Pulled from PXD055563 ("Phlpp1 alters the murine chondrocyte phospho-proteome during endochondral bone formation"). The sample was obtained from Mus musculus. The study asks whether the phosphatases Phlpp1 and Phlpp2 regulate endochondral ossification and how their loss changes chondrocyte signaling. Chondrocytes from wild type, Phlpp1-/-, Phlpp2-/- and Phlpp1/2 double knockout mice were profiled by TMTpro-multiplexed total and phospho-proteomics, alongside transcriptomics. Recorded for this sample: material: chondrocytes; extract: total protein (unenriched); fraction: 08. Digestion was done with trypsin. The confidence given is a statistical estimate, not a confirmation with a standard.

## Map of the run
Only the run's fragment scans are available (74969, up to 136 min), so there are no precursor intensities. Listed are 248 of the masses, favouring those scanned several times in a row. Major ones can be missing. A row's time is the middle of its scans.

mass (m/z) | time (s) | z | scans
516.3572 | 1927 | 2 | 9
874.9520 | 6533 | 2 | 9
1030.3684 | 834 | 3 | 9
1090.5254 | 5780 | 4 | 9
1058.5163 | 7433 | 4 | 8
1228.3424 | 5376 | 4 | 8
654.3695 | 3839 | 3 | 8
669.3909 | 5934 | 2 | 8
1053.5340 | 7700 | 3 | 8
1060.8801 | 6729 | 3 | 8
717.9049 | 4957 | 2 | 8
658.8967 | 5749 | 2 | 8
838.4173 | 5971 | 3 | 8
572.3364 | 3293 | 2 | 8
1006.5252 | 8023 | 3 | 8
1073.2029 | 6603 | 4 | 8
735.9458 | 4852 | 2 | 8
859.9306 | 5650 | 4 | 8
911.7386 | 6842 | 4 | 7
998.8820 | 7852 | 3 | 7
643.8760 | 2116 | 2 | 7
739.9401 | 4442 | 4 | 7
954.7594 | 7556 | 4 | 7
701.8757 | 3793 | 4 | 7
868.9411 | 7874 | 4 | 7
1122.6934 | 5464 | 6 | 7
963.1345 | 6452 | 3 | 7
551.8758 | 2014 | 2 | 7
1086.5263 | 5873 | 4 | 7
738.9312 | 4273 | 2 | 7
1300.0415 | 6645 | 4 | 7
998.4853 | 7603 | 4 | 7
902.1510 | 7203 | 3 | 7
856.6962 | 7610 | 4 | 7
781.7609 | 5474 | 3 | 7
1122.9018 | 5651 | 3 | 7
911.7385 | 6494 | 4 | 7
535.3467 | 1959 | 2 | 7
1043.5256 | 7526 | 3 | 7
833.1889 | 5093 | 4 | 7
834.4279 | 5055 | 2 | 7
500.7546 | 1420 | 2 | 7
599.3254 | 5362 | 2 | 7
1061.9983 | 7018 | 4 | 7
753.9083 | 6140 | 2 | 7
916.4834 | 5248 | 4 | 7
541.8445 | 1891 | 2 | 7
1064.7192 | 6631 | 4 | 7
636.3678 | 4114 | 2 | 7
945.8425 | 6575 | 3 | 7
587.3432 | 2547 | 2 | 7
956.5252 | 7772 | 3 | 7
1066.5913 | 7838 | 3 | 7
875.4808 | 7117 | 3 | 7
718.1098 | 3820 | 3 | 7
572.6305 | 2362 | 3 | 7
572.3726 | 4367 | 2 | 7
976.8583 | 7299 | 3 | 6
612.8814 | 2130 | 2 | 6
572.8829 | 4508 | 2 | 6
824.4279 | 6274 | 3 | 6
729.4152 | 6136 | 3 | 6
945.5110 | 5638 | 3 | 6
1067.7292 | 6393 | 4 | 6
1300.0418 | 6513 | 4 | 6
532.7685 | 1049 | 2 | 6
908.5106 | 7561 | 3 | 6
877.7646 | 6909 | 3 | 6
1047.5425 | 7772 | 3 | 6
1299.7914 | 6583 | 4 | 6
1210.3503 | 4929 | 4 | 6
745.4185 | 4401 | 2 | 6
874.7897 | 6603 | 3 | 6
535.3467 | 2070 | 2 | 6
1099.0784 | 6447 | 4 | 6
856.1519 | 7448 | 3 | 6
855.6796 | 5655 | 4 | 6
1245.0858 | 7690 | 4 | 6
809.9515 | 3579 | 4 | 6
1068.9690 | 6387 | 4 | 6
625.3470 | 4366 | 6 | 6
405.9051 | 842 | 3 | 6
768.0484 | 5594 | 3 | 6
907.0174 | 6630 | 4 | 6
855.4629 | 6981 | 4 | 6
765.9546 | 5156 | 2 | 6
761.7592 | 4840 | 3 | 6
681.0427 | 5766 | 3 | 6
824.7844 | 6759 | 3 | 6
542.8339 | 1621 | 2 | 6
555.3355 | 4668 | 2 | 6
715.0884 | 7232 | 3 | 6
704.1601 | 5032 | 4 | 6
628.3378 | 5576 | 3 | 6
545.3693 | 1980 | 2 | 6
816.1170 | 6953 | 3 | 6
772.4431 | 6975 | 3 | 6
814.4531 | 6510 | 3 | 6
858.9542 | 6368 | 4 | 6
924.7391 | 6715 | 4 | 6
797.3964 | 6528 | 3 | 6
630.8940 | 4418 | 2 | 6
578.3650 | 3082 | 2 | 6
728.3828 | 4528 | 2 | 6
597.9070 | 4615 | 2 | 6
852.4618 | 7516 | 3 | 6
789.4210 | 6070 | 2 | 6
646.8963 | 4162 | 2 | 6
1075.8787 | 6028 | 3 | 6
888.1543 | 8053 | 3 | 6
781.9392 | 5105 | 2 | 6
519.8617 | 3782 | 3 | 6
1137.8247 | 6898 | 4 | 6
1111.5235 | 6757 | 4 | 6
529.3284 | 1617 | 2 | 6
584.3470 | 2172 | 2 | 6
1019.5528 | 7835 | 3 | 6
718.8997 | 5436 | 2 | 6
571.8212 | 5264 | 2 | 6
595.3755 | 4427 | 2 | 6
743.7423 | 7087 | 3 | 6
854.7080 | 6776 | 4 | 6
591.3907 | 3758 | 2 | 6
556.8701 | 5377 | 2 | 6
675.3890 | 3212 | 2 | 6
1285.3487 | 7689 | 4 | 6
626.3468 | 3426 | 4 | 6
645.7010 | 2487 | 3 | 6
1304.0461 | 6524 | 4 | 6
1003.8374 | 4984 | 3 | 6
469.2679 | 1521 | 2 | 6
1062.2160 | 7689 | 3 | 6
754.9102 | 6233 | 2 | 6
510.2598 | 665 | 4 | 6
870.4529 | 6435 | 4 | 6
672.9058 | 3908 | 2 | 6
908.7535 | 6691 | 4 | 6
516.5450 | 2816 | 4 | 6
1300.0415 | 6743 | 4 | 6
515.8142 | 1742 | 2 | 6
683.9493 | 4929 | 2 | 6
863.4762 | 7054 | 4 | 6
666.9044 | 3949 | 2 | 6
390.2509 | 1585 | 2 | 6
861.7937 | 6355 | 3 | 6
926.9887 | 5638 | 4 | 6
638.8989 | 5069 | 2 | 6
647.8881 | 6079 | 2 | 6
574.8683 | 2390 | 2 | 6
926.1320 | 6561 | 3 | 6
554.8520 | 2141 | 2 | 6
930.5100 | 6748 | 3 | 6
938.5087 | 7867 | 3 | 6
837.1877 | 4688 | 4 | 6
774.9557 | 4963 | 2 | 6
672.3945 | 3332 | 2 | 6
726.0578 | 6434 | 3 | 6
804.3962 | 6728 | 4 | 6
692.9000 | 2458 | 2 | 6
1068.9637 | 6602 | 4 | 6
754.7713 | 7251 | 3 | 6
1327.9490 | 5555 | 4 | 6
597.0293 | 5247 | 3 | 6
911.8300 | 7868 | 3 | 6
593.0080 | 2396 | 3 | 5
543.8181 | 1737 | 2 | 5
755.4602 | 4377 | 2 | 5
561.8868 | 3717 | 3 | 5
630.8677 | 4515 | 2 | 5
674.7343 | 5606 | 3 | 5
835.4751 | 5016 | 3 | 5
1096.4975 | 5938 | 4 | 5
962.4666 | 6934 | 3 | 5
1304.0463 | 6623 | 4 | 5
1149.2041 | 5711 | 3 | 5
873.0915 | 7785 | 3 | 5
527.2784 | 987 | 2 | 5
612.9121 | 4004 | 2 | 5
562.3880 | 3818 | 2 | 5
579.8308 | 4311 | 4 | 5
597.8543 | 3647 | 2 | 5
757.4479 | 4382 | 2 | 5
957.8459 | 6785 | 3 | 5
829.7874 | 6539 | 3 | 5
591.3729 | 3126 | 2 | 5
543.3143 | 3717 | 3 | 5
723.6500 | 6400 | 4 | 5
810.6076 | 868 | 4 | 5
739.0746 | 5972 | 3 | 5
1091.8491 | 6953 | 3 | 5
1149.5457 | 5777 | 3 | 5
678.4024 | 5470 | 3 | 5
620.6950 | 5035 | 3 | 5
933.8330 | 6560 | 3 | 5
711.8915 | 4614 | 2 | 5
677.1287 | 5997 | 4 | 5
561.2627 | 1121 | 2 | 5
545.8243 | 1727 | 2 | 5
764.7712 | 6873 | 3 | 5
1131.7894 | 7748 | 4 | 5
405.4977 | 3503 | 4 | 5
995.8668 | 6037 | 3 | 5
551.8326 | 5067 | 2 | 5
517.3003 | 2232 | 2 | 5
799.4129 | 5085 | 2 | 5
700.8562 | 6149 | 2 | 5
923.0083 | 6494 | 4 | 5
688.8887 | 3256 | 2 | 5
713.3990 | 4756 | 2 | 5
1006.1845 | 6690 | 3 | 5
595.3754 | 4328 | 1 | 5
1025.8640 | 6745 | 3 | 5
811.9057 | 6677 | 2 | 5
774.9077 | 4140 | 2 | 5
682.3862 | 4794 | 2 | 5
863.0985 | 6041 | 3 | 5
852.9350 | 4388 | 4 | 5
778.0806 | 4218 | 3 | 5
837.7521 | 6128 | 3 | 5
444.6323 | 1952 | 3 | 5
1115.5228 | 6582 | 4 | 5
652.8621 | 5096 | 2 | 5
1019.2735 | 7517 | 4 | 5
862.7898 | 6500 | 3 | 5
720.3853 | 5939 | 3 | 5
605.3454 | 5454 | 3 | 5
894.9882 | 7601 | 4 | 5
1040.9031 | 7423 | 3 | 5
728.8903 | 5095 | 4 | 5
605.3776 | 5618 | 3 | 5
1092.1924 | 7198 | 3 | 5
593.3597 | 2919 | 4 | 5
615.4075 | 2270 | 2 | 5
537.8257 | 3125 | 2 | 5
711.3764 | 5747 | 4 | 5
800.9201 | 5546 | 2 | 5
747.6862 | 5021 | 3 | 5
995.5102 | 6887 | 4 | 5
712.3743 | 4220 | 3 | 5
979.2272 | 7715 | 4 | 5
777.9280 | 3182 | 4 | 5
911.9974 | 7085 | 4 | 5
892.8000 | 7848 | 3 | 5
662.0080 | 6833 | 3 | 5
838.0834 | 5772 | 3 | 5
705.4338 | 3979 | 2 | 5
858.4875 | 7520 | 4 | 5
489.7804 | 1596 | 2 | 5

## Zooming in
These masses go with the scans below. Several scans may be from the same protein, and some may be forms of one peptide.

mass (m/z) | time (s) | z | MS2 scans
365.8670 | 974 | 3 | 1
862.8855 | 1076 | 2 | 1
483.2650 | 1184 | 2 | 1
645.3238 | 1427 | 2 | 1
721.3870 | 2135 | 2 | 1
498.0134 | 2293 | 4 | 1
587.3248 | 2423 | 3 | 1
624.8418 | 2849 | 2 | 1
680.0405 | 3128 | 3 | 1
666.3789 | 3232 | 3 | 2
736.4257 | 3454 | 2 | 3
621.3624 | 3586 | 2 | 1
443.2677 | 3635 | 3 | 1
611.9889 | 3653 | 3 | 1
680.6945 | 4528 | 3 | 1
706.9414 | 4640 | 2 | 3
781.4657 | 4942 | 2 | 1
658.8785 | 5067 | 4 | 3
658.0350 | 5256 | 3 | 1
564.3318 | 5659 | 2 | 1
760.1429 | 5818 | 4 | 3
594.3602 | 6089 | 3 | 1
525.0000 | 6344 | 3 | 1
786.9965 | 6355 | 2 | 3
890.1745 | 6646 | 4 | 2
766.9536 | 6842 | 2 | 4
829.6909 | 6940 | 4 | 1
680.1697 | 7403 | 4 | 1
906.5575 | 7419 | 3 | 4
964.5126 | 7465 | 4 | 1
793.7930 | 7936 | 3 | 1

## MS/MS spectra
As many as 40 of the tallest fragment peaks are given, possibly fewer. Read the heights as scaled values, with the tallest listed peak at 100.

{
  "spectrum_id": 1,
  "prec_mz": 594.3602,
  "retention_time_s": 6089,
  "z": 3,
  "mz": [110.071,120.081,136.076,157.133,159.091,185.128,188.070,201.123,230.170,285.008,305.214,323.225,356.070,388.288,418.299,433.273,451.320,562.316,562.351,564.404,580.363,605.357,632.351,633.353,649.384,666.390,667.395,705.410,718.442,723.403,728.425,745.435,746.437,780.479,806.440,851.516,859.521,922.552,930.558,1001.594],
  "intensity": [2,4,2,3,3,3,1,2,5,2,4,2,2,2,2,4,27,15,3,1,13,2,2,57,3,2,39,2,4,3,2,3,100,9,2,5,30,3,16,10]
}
Rank 1: [TMTpro]-QEALLAAISEK[TMTpro]
Confidence in the match: 0.99
From: ELKS/Rab6-interacting/CAST family member 1 (Erc1, Q99MI1) (or a close relative)
Annotation: 157.133 (int(AL-CO)) | 185.128 (int(AL)) | 201.123 (int(IS)) | 305.214 (whole tag) | 433.273 (b1) | 451.320 (y1) | 562.316 (b2) | 562.351 (y2-H2O) | 580.363 (y2) | 605.357 (a3) | 633.353 (b3) | 649.384 (y3-H2O) | 666.390 (y10-NH3²⁺) | 667.395 (y3) | 718.442 (a4) | 728.425 (b4-H2O) | 746.437 (b4) | 780.479 (y4) | 851.516 (y5) | 859.521 (b5) | 922.552 (y6) | 930.558 (b6) | 1001.594 (b7)

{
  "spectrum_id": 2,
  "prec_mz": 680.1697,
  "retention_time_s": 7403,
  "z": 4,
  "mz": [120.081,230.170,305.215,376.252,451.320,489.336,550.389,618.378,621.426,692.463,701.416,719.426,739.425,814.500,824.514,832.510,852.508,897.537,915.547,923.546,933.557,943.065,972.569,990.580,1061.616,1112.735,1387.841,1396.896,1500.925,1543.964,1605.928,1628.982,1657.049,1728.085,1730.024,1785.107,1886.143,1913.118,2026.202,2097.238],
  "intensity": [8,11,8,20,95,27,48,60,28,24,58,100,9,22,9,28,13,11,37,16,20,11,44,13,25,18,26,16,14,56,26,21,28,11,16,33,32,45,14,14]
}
Rank 1: [TMTpro]-ALETLTGALFQRPPLIAAVK[TMTpro]
Confidence in the match: 0.99
From: H/ACA ribonucleoprotein complex subunit DKC1 (Dkc1, Q9ESX5)
Annotation: 120.081 (immonium F) | 305.215 (whole tag) | 376.252 (b1) | 451.320 (y1) | 489.336 (b2) | 550.389 (y2) | 618.378 (b3) | 621.426 (y3) | 692.463 (y4) | 701.416 (b4-H2O) | 719.426 (b4) | 814.500 (b5-H2O) | 832.510 (b5) | 915.547 (b6-H2O) | 933.557 (b6) | 972.569 (b7-H2O) | 990.580 (b7) | 1061.616 (b8) | 1112.735 (y8) | 1396.896 (y10) | 1543.964 (y11) | 1605.928 (b12) | 1657.049 (y12) | 1728.085 (y13) | 1785.107 (y14) | 1886.143 (y15) | 1913.118 (b15) | 2026.202 (b16) | 2097.238 (b17)

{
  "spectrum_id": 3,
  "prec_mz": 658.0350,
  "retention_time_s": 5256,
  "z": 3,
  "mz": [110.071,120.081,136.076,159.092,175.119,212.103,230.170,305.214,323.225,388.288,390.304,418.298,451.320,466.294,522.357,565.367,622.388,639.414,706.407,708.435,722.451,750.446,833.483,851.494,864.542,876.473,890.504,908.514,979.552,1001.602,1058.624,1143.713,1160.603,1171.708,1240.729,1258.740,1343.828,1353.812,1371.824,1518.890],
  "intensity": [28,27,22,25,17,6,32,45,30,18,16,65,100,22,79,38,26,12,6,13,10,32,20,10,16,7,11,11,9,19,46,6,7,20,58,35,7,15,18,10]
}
Rank 1: [TMTpro]-IFGQTGAGNNWAK[TMTpro]
Confidence in the match: 0.99
From: Tubulin beta-6 chain (Tubb6, Q922F4)
Annotation: 120.081 (immonium F) | 159.092 (immonium W) | 305.214 (whole tag) | 390.304 (a1) | 418.298 (b1) | 451.320 (y1) | 522.357 (y2) | 565.367 (b2) | 622.388 (b3) | 708.435 (y3) | 722.451 (a4) | 750.446 (b4) | 833.483 (b5-H2O) | 851.494 (b5) | 890.504 (b6-H2O) | 908.514 (b6) | 979.552 (b7)

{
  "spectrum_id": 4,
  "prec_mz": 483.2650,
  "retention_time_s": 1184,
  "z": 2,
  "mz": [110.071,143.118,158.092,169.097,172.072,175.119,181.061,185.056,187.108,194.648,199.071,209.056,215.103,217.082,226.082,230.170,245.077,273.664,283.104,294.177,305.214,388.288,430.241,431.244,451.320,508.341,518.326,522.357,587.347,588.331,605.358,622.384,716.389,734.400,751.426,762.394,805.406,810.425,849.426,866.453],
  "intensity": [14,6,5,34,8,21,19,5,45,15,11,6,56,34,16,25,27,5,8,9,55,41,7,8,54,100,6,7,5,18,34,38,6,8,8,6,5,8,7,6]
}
Rank 1: [Acetyl]-ATEGGGK[TMTpro]
Confidence in the match: 0.95
From: WD repeat-containing protein 20 (Wdr20, Q3UWE6)
Annotation: 172.072 (int(GGG)) | 187.108 (a2) | 215.103 (b2) | 305.214 (whole tag) | 451.320 (y1) | 508.341 (y2) | 605.358 (y4-NH3) | 622.384 (y4) | 734.400 (y5-NH3) | 751.426 (y5)

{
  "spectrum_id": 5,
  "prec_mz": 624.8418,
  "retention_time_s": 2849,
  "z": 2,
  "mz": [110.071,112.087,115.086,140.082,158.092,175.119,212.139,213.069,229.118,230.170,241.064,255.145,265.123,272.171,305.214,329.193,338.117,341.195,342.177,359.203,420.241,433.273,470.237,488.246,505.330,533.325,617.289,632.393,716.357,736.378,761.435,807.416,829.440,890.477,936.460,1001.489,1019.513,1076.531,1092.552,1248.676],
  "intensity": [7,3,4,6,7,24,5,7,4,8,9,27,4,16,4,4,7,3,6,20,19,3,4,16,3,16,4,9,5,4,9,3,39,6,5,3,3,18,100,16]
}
Rank 1: [TMTpro]-DIVEESPR
Confidence in the match: 0.99
From: Guanine nucleotide-binding protein-like 3 (Gnl3, Q8CI11)
Annotation: 112.087 (immonium R-NH3) | 158.092 (y1-NH3) | 175.119 (y1) | 229.118 (int(VE)) | 255.145 (y2-NH3) | 272.171 (y2) | 305.214 (whole tag) | 341.195 (y3-H2O) | 342.177 (y3-NH3) | 359.203 (y3) | 420.241 (b1) | 470.237 (y4-H2O) | 488.246 (y4) | 505.330 (a2) | 533.325 (b2) | 617.289 (y5) | 632.393 (b3) | 716.357 (y6) | 761.435 (b4) | 829.440 (y7) | 890.477 (b5) | 1248.676 (parent)

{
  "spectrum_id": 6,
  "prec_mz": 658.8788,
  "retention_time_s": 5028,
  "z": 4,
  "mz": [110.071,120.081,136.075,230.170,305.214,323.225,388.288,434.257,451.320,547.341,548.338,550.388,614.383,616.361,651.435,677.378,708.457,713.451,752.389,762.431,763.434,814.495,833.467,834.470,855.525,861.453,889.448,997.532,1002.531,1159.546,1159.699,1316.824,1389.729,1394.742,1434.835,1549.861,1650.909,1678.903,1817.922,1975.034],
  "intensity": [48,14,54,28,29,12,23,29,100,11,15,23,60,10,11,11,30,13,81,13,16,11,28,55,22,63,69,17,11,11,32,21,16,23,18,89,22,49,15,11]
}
Rank 1: [TMTpro]-EFGGGHIK[TMTpro]DEVFGTVK[TMTpro]
Confidence in the match: 0.99
From: Twinfilin-1 (Twf1, Q91YR1)
Annotation: 110.071 (immonium H) | 120.081 (immonium F) | 305.214 (whole tag) | 434.257 (b1) | 451.320 (y1) | 548.338 (int(K[TMTpro]D)) | 550.388 (y2) | 651.435 (y3) | 677.378 (int(K[TMTpro]DE)) | 708.457 (y4) | 752.389 (b5) | 855.525 (y5) | 861.453 (a6) | 889.448 (b6) | 1002.531 (b7) | 1434.835 (b8) | 1549.861 (b9) | 1650.909 (a10) | 1678.903 (b10)
Probable co-eluting peptide: [TMTpro]-EISQAYYTVYK[TMTpro], charge 3, m/z 658.37; its peaks: 547.341 (b2) | 614.383 (y2) | 713.451 (y3) | 762.431 (b4) | 814.495 (y4) | 833.467 (b5)

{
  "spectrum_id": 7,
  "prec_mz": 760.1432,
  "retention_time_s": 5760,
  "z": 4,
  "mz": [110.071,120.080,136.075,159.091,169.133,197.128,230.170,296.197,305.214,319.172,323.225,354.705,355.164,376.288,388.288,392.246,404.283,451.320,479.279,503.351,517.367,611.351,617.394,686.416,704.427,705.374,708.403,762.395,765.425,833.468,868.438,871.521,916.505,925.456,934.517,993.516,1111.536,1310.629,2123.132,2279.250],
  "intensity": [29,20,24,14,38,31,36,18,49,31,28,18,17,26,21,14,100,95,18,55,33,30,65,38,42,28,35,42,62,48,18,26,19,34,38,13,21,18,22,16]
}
Rank 1: [TMTpro]-VVNSETPVVVDFHAQWC[Carbamidomethyl]GPC[Carbamidomethyl]K[TMTpro]
Confidence in the match: 0.99
From: Thioredoxin, mitochondrial (Txn2, P97493)
Annotation: 110.071 (immonium H) | 120.080 (immonium F) | 159.091 (immonium W) | 169.133 (int(PV-CO)) | 197.128 (int(PV)) | 296.197 (int(PVV)) | 305.214 (whole tag) | 354.705 (y3²⁺) | 376.288 (a1) | 404.283 (b1) | 451.320 (y1) | 503.351 (b2) | 611.351 (y2) | 617.394 (b3) | 686.416 (b4-H2O) | 704.427 (b4) | 708.403 (y3) | 765.425 (y4) | 833.468 (b5) | 916.505 (b6-H2O) | 925.456 (y5) | 934.517 (b6) | 1111.536 (y6) | 1310.629 (y8)

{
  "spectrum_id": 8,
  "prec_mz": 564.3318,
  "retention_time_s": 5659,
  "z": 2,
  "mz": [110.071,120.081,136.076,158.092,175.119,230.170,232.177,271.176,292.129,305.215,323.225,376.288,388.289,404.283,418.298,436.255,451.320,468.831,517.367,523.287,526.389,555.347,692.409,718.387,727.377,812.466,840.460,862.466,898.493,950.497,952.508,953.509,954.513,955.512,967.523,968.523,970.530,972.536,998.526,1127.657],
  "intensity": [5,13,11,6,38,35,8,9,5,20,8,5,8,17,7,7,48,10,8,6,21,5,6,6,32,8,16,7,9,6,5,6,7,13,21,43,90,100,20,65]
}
Rank 1: [TMTpro]-MSFGLLR
Confidence in the match: 0.99
From: Essential MCU regulator, mitochondrial (Smdt1, Q9DB10)
Annotation: 120.081 (immonium F) | 158.092 (y1-NH3) | 175.119 (y1) | 271.176 (y2-NH3) | 305.215 (whole tag) | 436.255 (b1) | 523.287 (b2) | 692.409 (y6) | 727.377 (b4) | 812.466 (a5) | 840.460 (b5) | 1127.657 (parent)

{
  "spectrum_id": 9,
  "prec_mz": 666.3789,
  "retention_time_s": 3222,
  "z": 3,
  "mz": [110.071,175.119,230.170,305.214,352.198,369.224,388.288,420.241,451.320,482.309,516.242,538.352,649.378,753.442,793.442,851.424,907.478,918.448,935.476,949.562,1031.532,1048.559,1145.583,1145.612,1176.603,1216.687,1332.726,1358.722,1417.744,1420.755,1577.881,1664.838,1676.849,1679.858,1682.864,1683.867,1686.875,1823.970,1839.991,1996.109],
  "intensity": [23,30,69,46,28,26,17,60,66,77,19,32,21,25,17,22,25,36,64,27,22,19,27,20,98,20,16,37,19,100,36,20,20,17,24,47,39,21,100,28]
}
Rank 1: [TMTpro]-DTREELPVNTSK[TMTpro]
Confidence in the match: 0.99
From: Protein LYRIC (Mtdh, Q80WJ7)
Annotation: 305.214 (whole tag) | 420.241 (b1) | 451.320 (y1) | 516.242 (int(TREE)) | 538.352 (y2) | 753.442 (y4) | 907.478 (a5) | 918.448 (b5-NH3) | 935.476 (b5) | 949.562 (y6) | 1031.532 (b6-NH3) | 1048.559 (b6) | 1145.612 (b7) | 1358.722 (b9) | 1577.881 (y11)

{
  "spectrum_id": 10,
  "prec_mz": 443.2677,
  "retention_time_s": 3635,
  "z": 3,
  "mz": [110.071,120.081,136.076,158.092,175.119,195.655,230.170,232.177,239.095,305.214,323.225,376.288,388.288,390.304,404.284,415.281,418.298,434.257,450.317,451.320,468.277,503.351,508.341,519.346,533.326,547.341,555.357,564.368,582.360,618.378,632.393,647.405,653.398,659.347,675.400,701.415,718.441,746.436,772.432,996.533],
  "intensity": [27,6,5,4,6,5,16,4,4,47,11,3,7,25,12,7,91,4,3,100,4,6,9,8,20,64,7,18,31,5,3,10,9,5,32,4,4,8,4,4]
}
Rank 1: [TMTpro]-LEAAGMK[TMTpro]
Confidence in the match: 0.40
Close rivals: [TMTpro]-LEAGAMK[TMTpro], probability 0.25; [TMTpro]-IGEAAMK[TMTpro], probability 0.15; something else, probability 0.20
From: DNA repair protein REV1 (Rev1, Q920Q2), if the peptide is right
Annotation for the first candidate: 305.214 (whole tag) | 390.304 (a1) | 418.298 (b1) | 451.320 (y1) | 519.346 (a2) | 547.341 (b2) | 582.360 (y2) | 618.378 (b3) | 718.441 (a5) | 746.436 (b5)

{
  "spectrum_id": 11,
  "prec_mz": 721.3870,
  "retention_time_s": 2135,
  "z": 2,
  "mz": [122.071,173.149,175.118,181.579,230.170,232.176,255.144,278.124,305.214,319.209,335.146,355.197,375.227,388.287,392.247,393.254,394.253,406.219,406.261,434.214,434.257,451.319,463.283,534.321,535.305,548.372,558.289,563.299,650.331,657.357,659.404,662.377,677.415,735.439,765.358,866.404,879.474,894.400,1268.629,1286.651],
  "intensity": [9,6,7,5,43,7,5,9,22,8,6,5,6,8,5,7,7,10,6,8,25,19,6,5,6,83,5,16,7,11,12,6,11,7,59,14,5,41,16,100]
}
Rank 1: [TMTpro]-EESDEPK[TMTpro]
Confidence in the match: 0.99
From: Guanine nucleotide-binding protein-like 3 (Gnl3, Q8CI11)
Annotation: 305.214 (whole tag) | 406.261 (a1) | 434.257 (b1) | 451.319 (y1) | 535.305 (a2) | 548.372 (y2) | 563.299 (b2) | 650.331 (b3) | 659.404 (y3-H2O) | 677.415 (y3) | 765.358 (b4) | 866.404 (a5) | 879.474 (y5) | 894.400 (b5)

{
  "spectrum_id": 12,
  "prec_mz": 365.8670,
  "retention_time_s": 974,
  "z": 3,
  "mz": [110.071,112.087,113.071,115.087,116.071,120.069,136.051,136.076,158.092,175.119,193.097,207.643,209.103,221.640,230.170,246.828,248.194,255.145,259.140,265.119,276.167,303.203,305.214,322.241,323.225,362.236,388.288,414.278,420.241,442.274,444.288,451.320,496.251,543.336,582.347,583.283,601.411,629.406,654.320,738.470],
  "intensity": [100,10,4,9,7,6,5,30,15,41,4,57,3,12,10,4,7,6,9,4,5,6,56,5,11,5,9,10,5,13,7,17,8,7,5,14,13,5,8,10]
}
Rank 1: [TMTpro]-HASGYTR
Confidence in the match: 0.99
From: Pre-mRNA-splicing factor CWC25 homolog (Cwc25, Q9DBF7)
Annotation: 110.071 (immonium H) | 112.087 (immonium R-NH3) | 136.076 (immonium Y) | 158.092 (y1-NH3) | 175.119 (y1) | 221.640 (b1²⁺) | 259.140 (y2-NH3) | 265.119 (int(YT)) | 276.167 (y2) | 305.214 (whole tag) | 414.278 (a1) | 442.274 (b1) | 496.251 (y4) | 583.283 (y5) | 654.320 (y6)

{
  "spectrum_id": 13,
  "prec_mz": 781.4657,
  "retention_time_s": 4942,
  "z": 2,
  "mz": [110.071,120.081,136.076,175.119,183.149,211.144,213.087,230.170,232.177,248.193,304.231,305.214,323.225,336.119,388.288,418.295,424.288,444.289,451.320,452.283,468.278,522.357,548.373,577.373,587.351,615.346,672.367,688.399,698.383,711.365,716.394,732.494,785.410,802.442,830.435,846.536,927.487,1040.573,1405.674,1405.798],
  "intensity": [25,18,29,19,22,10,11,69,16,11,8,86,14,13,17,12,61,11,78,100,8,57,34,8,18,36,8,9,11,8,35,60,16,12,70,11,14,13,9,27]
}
Rank 1: [TMTpro]-FYTNPIAK[TMTpro]
Confidence in the match: 0.99
From: Nuclear pore complex protein Nup98-Nup96 (Nup98, Q6PFD9)
Annotation: 120.081 (immonium F) | 136.076 (immonium Y) | 183.149 (int(PI-CO)) | 211.144 (int(PI)) | 305.214 (whole tag) | 424.288 (a1) | 451.320 (y1) | 452.283 (b1) | 522.357 (y2) | 587.351 (a2) | 615.346 (b2) | 688.399 (a3) | 698.383 (b3-H2O) | 716.394 (b3) | 732.494 (y4) | 802.442 (a4) | 830.435 (b4) | 846.536 (y5) | 927.487 (b5) | 1040.573 (b6)

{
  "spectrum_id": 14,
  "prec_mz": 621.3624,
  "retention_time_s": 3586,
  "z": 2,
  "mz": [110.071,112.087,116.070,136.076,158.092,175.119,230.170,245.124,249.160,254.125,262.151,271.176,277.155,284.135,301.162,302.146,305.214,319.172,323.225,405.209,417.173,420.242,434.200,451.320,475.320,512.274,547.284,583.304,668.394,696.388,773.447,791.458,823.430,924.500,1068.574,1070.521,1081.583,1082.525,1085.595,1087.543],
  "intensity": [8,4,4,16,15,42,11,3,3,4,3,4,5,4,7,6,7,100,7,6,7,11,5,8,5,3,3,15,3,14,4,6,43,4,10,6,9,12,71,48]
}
Rank 1: [TMTpro]-GLTQSYLR
Confidence in the match: 0.90
From: Nuclear pore complex protein Nup98-Nup96 (Nup98, Q6PFD9)
Annotation: 112.087 (immonium R-NH3) | 136.076 (immonium Y) | 158.092 (y1-NH3) | 175.119 (y1) | 271.176 (y2-NH3) | 305.214 (whole tag) | 475.320 (b2) | 773.447 (b5-H2O) | 791.458 (b5)

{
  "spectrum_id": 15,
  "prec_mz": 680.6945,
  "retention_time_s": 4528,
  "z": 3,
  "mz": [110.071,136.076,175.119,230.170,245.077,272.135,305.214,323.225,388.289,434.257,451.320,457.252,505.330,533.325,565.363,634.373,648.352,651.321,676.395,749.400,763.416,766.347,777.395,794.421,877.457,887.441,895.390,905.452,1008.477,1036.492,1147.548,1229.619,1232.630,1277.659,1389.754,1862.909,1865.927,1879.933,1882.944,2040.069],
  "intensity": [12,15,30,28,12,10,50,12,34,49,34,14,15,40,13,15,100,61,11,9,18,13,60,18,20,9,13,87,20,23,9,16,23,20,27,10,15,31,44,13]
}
Rank 1: [TMTpro]-SLEELRLEDYQANR
Confidence in the match: 0.99
From: Nuclear pore complex protein Nup98-Nup96 (Nup98, Q6PFD9)
Annotation: 136.076 (immonium Y) | 175.119 (y1) | 272.135 (y2-NH3) | 305.214 (whole tag) | 505.330 (b2) | 634.373 (b3) | 651.321 (y5) | 763.416 (b4) | 766.347 (y6) | 895.390 (y7) | 1008.477 (y8) | 1147.548 (y9-NH3) | 1277.659 (y10) | 1389.754 (b9) | 2040.069 (parent)

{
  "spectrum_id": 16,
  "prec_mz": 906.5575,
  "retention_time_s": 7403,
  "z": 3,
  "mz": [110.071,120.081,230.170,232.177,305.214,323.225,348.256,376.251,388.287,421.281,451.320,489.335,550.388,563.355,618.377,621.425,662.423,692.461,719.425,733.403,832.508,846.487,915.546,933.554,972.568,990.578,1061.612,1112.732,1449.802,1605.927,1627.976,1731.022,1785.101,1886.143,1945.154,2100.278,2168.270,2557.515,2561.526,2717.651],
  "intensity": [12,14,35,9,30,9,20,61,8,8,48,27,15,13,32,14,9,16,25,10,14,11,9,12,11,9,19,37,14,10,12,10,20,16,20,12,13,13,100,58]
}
Same neutral mass as scan 2, in a different charge state and at about the same time. Recurring here: that scan's b12, y1, y2, y3, y4, y8, y14 and y15.
Rank 1: [TMTpro]-ALETLTGALFQRPPLIAAVK[TMTpro]
Confidence in the match: 0.99
From: H/ACA ribonucleoprotein complex subunit DKC1 (Dkc1, Q9ESX5)
Annotation: 120.081 (immonium F) | 305.214 (whole tag) | 348.256 (a1) | 376.251 (b1) | 421.281 (int(PPLI)) | 451.320 (y1) | 489.335 (b2) | 550.388 (y2) | 563.355 (int(PPLIAA)) | 618.377 (b3) | 621.425 (y3) | 692.461 (y4) | 719.425 (b4) | 832.508 (b5) | 915.546 (b6-H2O) | 933.554 (b6) | 972.568 (b7-H2O) | 990.578 (b7) | 1061.612 (b8) | 1112.732 (y8) | 1605.927 (b12) | 1785.101 (y14) | 1886.143 (y15) | 2100.278 (y17) | 2168.270 (b18) | 2717.651 (parent)

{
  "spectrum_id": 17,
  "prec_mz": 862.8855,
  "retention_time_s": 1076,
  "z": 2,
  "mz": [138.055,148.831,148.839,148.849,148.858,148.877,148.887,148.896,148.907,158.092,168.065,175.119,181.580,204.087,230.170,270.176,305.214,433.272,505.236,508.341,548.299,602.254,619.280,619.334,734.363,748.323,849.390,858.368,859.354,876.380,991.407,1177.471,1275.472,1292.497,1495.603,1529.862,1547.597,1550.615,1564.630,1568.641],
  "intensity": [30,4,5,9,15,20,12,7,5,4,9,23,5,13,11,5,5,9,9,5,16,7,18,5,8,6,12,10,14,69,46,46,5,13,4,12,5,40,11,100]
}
Rank 1: [TMTpro]-QDADDQENGSGER
Confidence in the match: 0.99
From: Guanine nucleotide-binding protein-like 3 (Gnl3, Q8CI11)
Annotation: 158.092 (y1-NH3) | 175.119 (y1) | 305.214 (whole tag) | 433.272 (b1) | 505.236 (y5) | 548.299 (b2) | 602.254 (y6-NH3) | 619.280 (y6) | 619.334 (b3) | 734.363 (b4) | 748.323 (y7) | 849.390 (b5) | 858.368 (y8-H2O) | 859.354 (y8-NH3) | 876.380 (y8) | 991.407 (y9) | 1177.471 (y11) | 1275.472 (y12-NH3) | 1292.497 (y12)

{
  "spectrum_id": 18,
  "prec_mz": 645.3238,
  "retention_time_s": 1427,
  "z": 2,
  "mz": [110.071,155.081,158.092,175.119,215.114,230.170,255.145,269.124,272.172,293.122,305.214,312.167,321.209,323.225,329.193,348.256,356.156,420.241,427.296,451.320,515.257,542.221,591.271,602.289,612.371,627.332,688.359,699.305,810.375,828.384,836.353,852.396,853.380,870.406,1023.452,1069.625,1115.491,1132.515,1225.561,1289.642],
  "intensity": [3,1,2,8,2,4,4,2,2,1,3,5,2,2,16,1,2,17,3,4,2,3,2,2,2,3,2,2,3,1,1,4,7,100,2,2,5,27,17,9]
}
Rank 1: [TMTpro]-DPGNSGEGPR
Confidence in the match: 0.99
From: Serine/threonine-protein kinase MRCK gamma (Cdc42bpg, Q80UW5)
Annotation: 155.081 (int(PG)) | 158.092 (y1-NH3) | 175.119 (y1) | 255.145 (y2-NH3) | 269.124 (int(PGN)) | 272.172 (y2) | 305.214 (whole tag) | 312.167 (y3-NH3) | 329.193 (y3) | 356.156 (int(PGNS)) | 420.241 (b1) | 515.257 (y5) | 542.221 (int(PGNSGE)) | 602.289 (y6) | 688.359 (b4) | 699.305 (y7-NH3) | 852.396 (y9-H2O) | 853.380 (y9-NH3) | 870.406 (y9) | 1289.642 (parent)

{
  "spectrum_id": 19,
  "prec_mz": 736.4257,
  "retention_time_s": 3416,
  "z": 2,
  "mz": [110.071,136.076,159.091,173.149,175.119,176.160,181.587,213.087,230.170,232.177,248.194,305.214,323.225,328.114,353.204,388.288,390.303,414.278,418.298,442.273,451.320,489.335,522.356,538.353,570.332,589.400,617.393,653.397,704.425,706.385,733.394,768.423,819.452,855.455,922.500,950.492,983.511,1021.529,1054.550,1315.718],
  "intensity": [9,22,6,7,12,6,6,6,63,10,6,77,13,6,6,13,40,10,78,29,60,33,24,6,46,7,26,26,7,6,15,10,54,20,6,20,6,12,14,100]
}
Rank 1: [TMTpro]-LAQSDMAK[TMTpro]
Confidence in the match: 0.99
From: Nuclear pore complex protein Nup98-Nup96 (Nup98, Q6PFD9)
Annotation: 305.214 (whole tag) | 390.303 (a1) | 418.298 (b1) | 451.320 (y1) | 489.335 (b2) | 522.356 (y2) | 589.400 (a3) | 617.393 (b3) | 653.397 (y3) | 704.425 (b4) | 768.423 (y4) | 819.452 (b5) | 855.455 (y5) | 922.500 (a6) | 950.492 (b6) | 983.511 (y6) | 1021.529 (b7) | 1054.550 (y7)

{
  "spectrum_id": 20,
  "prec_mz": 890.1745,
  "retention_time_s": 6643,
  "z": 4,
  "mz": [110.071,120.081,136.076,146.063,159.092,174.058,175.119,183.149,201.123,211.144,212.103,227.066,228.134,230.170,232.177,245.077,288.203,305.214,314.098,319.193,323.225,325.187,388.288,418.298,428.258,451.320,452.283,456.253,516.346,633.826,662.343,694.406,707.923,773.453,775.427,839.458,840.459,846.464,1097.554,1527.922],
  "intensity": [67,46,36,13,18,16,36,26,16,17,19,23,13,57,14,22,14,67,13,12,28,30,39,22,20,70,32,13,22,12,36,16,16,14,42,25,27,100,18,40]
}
Rank 1: no peptide assigned

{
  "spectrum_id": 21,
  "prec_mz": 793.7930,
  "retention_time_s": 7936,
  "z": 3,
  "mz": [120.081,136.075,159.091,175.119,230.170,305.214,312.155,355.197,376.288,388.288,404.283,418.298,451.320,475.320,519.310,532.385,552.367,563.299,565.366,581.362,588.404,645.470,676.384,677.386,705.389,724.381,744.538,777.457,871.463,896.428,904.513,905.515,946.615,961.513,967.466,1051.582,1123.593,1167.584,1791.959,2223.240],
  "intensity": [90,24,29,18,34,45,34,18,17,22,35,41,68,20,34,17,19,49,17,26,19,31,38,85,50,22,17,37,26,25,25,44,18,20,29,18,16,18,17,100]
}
Rank 1: [TMTpro]-VAIVEELVVGYETSLK[TMTpro] and a sodium ion in place of a proton (+21.982 Da), position not fixed by the fragments
Confidence in the match: 0.30
Close rivals: something else, probability 0.70
From: N-alpha-acetyltransferase 15, NatA auxiliary subunit (Naa15, Q80UM3), if the peptide is right
Annotation: 136.075 (immonium Y) | 305.214 (whole tag) | 376.288 (a1) | 404.283 (b1) | 451.320 (y1) | 475.320 (b2) | 588.404 (b3) | 1123.593 (y7) | 1791.959 (y13)

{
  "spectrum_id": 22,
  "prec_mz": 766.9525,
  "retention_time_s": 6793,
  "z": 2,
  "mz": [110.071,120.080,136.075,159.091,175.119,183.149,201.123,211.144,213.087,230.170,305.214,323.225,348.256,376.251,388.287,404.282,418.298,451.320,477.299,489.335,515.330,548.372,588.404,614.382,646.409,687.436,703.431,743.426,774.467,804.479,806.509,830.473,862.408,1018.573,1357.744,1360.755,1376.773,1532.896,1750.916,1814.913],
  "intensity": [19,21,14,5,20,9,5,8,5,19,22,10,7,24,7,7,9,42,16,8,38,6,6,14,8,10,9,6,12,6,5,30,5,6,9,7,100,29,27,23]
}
Rank 1: [TMTpro]-AIVDTVDNLLR
Confidence in the match: 0.99
From: Adhesion G protein-coupled receptor L2 (Adgrl2, Q8JZZ7)
Annotation: 175.119 (y1) | 305.214 (whole tag) | 348.256 (a1) | 376.251 (b1) | 489.335 (b2) | 515.330 (y4) | 588.404 (b3) | 703.431 (b4) | 804.479 (b5) | 830.473 (y7) | 1018.573 (b7) | 1532.896 (parent)

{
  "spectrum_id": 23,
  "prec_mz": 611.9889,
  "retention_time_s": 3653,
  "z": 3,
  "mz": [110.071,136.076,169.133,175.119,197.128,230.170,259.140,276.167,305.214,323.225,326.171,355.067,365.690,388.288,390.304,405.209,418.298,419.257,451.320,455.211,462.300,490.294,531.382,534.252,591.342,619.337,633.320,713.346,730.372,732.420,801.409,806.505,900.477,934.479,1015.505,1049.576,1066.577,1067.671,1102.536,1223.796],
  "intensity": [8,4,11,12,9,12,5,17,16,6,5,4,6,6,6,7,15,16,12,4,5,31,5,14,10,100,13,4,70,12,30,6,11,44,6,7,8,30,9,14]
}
Rank 1: [TMTpro]-NAEISDVAPVEETR
Confidence in the match: 0.99
From: Guanine nucleotide-binding protein-like 3 (Gnl3, Q8CI11)
Annotation: 169.133 (int(PV-CO)) | 175.119 (y1) | 197.128 (int(PV)) | 259.140 (y2-NH3) | 276.167 (y2) | 305.214 (whole tag) | 326.171 (int(PVE)) | 365.690 (y6²⁺) | 405.209 (y3) | 419.257 (b1) | 455.211 (int(PVEE)) | 462.300 (a2) | 490.294 (b2) | 534.252 (y4) | 591.342 (a3) | 619.337 (b3) | 633.320 (y5) | 713.346 (y6-NH3) | 730.372 (y6) | 732.420 (b4) | 801.409 (y7) | 900.477 (y8) | 934.479 (b6) | 1015.505 (y9) | 1102.536 (y10)

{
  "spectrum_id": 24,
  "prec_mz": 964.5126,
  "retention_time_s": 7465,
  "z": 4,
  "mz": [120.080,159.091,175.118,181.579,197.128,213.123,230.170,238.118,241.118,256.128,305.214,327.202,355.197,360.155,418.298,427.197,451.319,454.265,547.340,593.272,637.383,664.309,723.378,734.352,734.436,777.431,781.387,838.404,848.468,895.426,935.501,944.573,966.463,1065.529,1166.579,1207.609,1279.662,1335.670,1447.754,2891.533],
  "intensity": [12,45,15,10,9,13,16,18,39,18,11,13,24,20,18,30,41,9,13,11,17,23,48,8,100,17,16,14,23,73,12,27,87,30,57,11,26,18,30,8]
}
Rank 1: [TMTpro]-LETEASSGQQLNTLNLSSPFDLNFPLPGEK[TMTpro]
Confidence in the match: 0.90
From: Mini-chromosome maintenance complex-binding protein (Mcmbp, Q8R3C0)
Annotation: 120.080 (immonium F) | 305.214 (whole tag) | 360.155 (int(PFD)) | 418.298 (b1) | 451.319 (y1) | 547.340 (b2) | 637.383 (y3) | 734.352 (int(PFDLNF)) | 734.436 (y4) | 777.431 (b4) | 848.468 (b5) | 935.501 (b6) | 944.573 (y6) | 1207.609 (b9) | 1335.670 (b10)

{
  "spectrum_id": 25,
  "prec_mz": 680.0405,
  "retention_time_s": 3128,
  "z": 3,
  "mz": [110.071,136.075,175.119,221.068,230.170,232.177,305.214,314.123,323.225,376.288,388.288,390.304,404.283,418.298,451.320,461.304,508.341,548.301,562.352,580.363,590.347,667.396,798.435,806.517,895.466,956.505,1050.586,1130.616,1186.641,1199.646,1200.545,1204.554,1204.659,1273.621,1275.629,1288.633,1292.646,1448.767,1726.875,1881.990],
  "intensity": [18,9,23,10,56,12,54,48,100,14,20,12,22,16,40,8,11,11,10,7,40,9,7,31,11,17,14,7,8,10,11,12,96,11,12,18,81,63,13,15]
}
Rank 1: [TMTpro]-IGDPSVDEDAQK[TMTpro]R
Confidence in the match: 0.90
From: Nesprin-3 (Syne3, Q4FZC9)
Annotation: 175.119 (y1) | 305.214 (whole tag) | 390.304 (a1) | 418.298 (b1) | 562.352 (a3) | 590.347 (b3) | 806.517 (y4) | 1050.586 (y6) | 1448.767 (y10)

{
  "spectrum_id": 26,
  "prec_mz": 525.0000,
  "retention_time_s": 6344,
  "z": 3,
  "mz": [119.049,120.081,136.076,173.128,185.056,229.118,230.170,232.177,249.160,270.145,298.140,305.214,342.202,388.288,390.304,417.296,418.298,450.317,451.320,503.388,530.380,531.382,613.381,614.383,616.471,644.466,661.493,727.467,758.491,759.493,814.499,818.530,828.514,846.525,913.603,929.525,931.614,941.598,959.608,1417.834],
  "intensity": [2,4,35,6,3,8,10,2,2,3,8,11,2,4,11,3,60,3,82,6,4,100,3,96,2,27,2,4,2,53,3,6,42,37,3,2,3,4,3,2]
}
Rank 1: [TMTpro]-ILIDSIYK[TMTpro]
Confidence in the match: 0.99
From: 1-phosphatidylinositol 4,5-bisphosphate phosphodiesterase eta-1 (Plch1, Q4KWH5)
Annotation: 136.076 (immonium Y) | 229.118 (int(ID)) | 305.214 (whole tag) | 342.202 (int(LID)) | 390.304 (a1) | 418.298 (b1) | 451.320 (y1) | 503.388 (a2) | 531.382 (b2) | 614.383 (y2) | 616.471 (a3) | 644.466 (b3) | 727.467 (y3) | 759.493 (b4) | 814.499 (y4) | 818.530 (a5) | 828.514 (b5-H2O) | 846.525 (b5) | 929.525 (y5) | 931.614 (a6) | 941.598 (b6-H2O) | 959.608 (b6)

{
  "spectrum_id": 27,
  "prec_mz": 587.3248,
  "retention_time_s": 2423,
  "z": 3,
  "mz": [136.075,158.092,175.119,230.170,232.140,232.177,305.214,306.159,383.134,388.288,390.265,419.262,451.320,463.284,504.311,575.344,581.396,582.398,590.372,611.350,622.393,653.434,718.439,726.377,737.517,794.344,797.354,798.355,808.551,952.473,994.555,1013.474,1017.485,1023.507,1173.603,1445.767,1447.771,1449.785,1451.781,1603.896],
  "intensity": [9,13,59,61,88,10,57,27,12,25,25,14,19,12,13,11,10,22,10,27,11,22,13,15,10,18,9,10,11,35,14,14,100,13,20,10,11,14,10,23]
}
Rank 1: [TMTpro]-GTVGQK[TMTpro]PTC[Trioxidation]GR
Confidence in the match: 0.90
From: Protein phosphatase 1 regulatory subunit 1B (Ppp1r1b, Q60829)
Annotation: 158.092 (y1-NH3) | 175.119 (y1) | 232.140 (y2) | 305.214 (whole tag) | 383.134 (y3) | 463.284 (b2) | 590.372 (b6²⁺)

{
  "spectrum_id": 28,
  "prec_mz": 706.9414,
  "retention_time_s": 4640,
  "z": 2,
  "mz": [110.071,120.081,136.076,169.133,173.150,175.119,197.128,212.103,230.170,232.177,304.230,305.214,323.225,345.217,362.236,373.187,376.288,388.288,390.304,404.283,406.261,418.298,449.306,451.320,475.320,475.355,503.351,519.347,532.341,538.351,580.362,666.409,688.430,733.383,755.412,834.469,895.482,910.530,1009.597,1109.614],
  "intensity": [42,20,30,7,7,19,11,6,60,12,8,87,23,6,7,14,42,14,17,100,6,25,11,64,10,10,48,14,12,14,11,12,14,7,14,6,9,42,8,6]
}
Rank 1: [TMTpro]-VVPFQSK[TMTpro]
Confidence in the match: 0.99
From: Guanine nucleotide-binding protein-like 3 (Gnl3, Q8CI11)
Annotation: 120.081 (immonium F) | 169.133 (int(VP-CO)) | 197.128 (int(VP)) | 305.214 (whole tag) | 373.187 (int(PFQ)) | 376.288 (a1) | 404.283 (b1) | 451.320 (y1) | 475.355 (a2) | 503.351 (b2) | 538.351 (y2) | 666.409 (y3) | 910.530 (y5) | 1009.597 (y6)

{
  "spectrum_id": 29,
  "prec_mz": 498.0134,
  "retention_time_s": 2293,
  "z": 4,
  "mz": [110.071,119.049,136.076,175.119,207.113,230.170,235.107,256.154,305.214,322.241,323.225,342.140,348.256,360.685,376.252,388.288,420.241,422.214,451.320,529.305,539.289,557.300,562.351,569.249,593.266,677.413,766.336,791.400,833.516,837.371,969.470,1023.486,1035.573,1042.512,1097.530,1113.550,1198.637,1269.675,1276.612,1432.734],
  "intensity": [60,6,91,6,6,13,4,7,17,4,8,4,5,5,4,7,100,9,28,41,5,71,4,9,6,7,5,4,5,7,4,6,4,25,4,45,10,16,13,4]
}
Rank 1: [TMTpro]-DHYAYSDRPEK[TMTpro]
Confidence in the match: 0.99
From: Protein transport protein Sec16A (Sec16a, E9QAT4)
Annotation: 110.071 (immonium H) | 136.076 (immonium Y) | 207.113 (int(YA-CO)) | 235.107 (int(YA)) | 305.214 (whole tag) | 360.685 (b3²⁺) | 420.241 (b1) | 451.320 (y1) | 529.305 (a2) | 539.289 (b2-H2O) | 557.300 (b2) | 562.351 (y2-H2O) | 677.413 (y3) | 791.400 (b4) | 833.516 (y4) | 1023.486 (b6-H2O) | 1035.573 (y6) | 1198.637 (y7) | 1269.675 (y8) | 1432.734 (y9)

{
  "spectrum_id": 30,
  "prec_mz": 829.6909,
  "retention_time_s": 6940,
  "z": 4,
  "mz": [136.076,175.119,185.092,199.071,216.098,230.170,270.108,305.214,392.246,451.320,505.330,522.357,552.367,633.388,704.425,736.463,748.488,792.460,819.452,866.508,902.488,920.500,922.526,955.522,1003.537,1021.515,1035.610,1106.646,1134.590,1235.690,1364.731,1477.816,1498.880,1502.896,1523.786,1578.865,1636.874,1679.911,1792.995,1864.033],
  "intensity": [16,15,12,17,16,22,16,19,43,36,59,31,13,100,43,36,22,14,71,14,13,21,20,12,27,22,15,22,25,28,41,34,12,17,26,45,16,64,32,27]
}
Rank 1: [TMTpro]-SLQADTTNTDTALTTLEEALADK[TMTpro]ER
Confidence in the match: 0.99
From: ELKS/Rab6-interacting/CAST family member 1 (Erc1, Q99MI1)
Annotation: 175.119 (y1) | 216.098 (int(TN)) | 305.214 (whole tag) | 392.246 (b1) | 505.330 (b2) | 633.388 (b3) | 704.425 (b4) | 736.463 (y3) | 819.452 (b5) | 902.488 (b6-H2O) | 920.500 (b6) | 922.526 (y5) | 1003.537 (b7-H2O) | 1035.610 (y6) | 1106.646 (y7) | 1235.690 (y8) | 1364.731 (y9) | 1477.816 (y10) | 1578.865 (y11) | 1679.911 (y12) | 1792.995 (y13) | 1864.033 (y14)

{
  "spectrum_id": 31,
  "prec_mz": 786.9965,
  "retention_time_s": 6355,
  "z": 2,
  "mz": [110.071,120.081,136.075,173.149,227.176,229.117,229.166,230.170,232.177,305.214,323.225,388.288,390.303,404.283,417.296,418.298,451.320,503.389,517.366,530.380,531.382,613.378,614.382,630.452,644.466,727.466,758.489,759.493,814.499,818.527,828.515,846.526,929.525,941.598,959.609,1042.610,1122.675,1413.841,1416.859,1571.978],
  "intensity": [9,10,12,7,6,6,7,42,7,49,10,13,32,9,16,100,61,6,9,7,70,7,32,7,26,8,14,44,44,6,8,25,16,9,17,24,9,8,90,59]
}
Same neutral mass as scan 26, in a different charge state and at about the same time. The peaks in common include scan 26's b4, b5, b6, y1, y2, y3, y4 and y5.
Rank 1: [TMTpro]-ILIDSIYK[TMTpro]
Confidence in the match: 0.99
From: 1-phosphatidylinositol 4,5-bisphosphate phosphodiesterase eta-1 (Plch1, Q4KWH5)
Annotation: 136.075 (immonium Y) | 227.176 (int(LI)) | 229.117 (int(ID)) | 305.214 (whole tag) | 390.303 (a1) | 418.298 (b1) | 451.320 (y1) | 503.389 (a2) | 531.382 (b2) | 614.382 (y2) | 644.466 (b3) | 727.466 (y3) | 759.493 (b4) | 814.499 (y4) | 818.527 (a5) | 828.515 (b5-H2O) | 846.526 (b5) | 929.525 (y5) | 941.598 (b6-H2O) | 959.609 (b6) | 1042.610 (y6) | 1122.675 (b7)

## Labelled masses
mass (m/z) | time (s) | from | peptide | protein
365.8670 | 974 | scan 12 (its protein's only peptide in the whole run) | [TMTpro]-HASGYTR | Cwc25 (rests on one peptide)
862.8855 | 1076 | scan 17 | [TMTpro]-QDADDQENGSGER | Gnl3
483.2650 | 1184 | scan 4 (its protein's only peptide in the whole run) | [Acetyl]-ATEGGGK[TMTpro] | Wdr20 (rests on one peptide)
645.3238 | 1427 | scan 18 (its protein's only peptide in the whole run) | [TMTpro]-DPGNSGEGPR | Cdc42bpg (rests on one peptide)
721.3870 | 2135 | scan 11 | [TMTpro]-EESDEPK[TMTpro] | Gnl3
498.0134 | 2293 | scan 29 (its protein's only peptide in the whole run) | [TMTpro]-DHYAYSDRPEK[TMTpro] | Sec16a (rests on one peptide)
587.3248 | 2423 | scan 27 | [TMTpro]-GTVGQK[TMTpro]PTC[Trioxidation]GR | Ppp1r1b
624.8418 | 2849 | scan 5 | [TMTpro]-DIVEESPR | Gnl3
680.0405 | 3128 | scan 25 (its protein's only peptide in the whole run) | [TMTpro]-IGDPSVDEDAQK[TMTpro]R | Syne3 (rests on one peptide)
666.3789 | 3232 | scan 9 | [TMTpro]-DTREELPVNTSK[TMTpro] | Mtdh
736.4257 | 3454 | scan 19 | [TMTpro]-LAQSDMAK[TMTpro] | Nup98
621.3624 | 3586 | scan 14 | [TMTpro]-GLTQSYLR | Nup98
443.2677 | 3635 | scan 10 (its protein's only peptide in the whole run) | [TMTpro]-LEAAGMK[TMTpro] (only a guess) | Rev1, if the peptide is right (rests on one peptide)
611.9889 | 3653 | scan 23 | [TMTpro]-NAEISDVAPVEETR | Gnl3
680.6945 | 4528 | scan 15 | [TMTpro]-SLEELRLEDYQANR | Nup98
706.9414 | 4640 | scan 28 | [TMTpro]-VVPFQSK[TMTpro] | Gnl3
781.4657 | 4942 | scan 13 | [TMTpro]-FYTNPIAK[TMTpro] | Nup98
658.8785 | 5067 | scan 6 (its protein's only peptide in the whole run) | [TMTpro]-EFGGGHIK[TMTpro]DEVFGTVK[TMTpro] | Twf1 (rests on one peptide)
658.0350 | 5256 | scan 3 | [TMTpro]-IFGQTGAGNNWAK[TMTpro] | Tubb6
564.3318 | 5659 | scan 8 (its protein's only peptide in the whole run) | [TMTpro]-MSFGLLR | Smdt1 (rests on one peptide)
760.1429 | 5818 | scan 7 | [TMTpro]-VVNSETPVVVDFHAQWC[Carbamidomethyl]GPC[Carbamidomethyl]K[TMTpro] | Txn2
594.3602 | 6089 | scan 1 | [TMTpro]-QEALLAAISEK[TMTpro] | Erc1 (or a close relative)
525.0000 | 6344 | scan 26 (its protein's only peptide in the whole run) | [TMTpro]-ILIDSIYK[TMTpro] | Plch1 (rests on one peptide)
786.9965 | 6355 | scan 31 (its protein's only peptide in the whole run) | [TMTpro]-ILIDSIYK[TMTpro] | Plch1 (rests on one peptide)
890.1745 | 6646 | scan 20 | unknown | -
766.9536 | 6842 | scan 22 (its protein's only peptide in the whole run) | [TMTpro]-AIVDTVDNLLR | Adgrl2 (rests on one peptide)
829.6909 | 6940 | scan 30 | [TMTpro]-SLQADTTNTDTALTTLEEALADK[TMTpro]ER | Erc1
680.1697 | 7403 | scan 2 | [TMTpro]-ALETLTGALFQRPPLIAAVK[TMTpro] | Dkc1
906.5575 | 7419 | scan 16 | [TMTpro]-ALETLTGALFQRPPLIAAVK[TMTpro] | Dkc1
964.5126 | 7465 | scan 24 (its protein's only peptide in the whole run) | [TMTpro]-LETEASSGQQLNTLNLSSPFDLNFPLPGEK[TMTpro] | Mcmbp (rests on one peptide)
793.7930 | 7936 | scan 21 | [TMTpro]-VAIVEELVVGYETSLK[TMTpro] + a sodium ion in place of a proton (+21.982 Da) (site open) (only a guess) | Naa15, if the peptide is right

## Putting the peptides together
- Scans 1 and 30: 2 peptides of ELKS/Rab6-interacting/CAST family member 1 (Erc1, Q99MI1). These scans cover residues 603-627 and 932-942 of its 1120 residues. 1 of the peptides could also come from a close relative.
- Scans 5, 11, 17, 23 and 28: 5 peptides of Guanine nucleotide-binding protein-like 3 (Gnl3, Q8CI11). These scans cover residues 107-113, 221-227, 463-470 and 476-502 of its 538 residues.
- Scans 13, 14, 15 and 19: 4 peptides of Nuclear pore complex protein Nup98-Nup96 (Nup98, Q6PFD9). These scans cover residues 199-212, 658-665, 1741-1748 and 1802-1809 of its 1816 residues.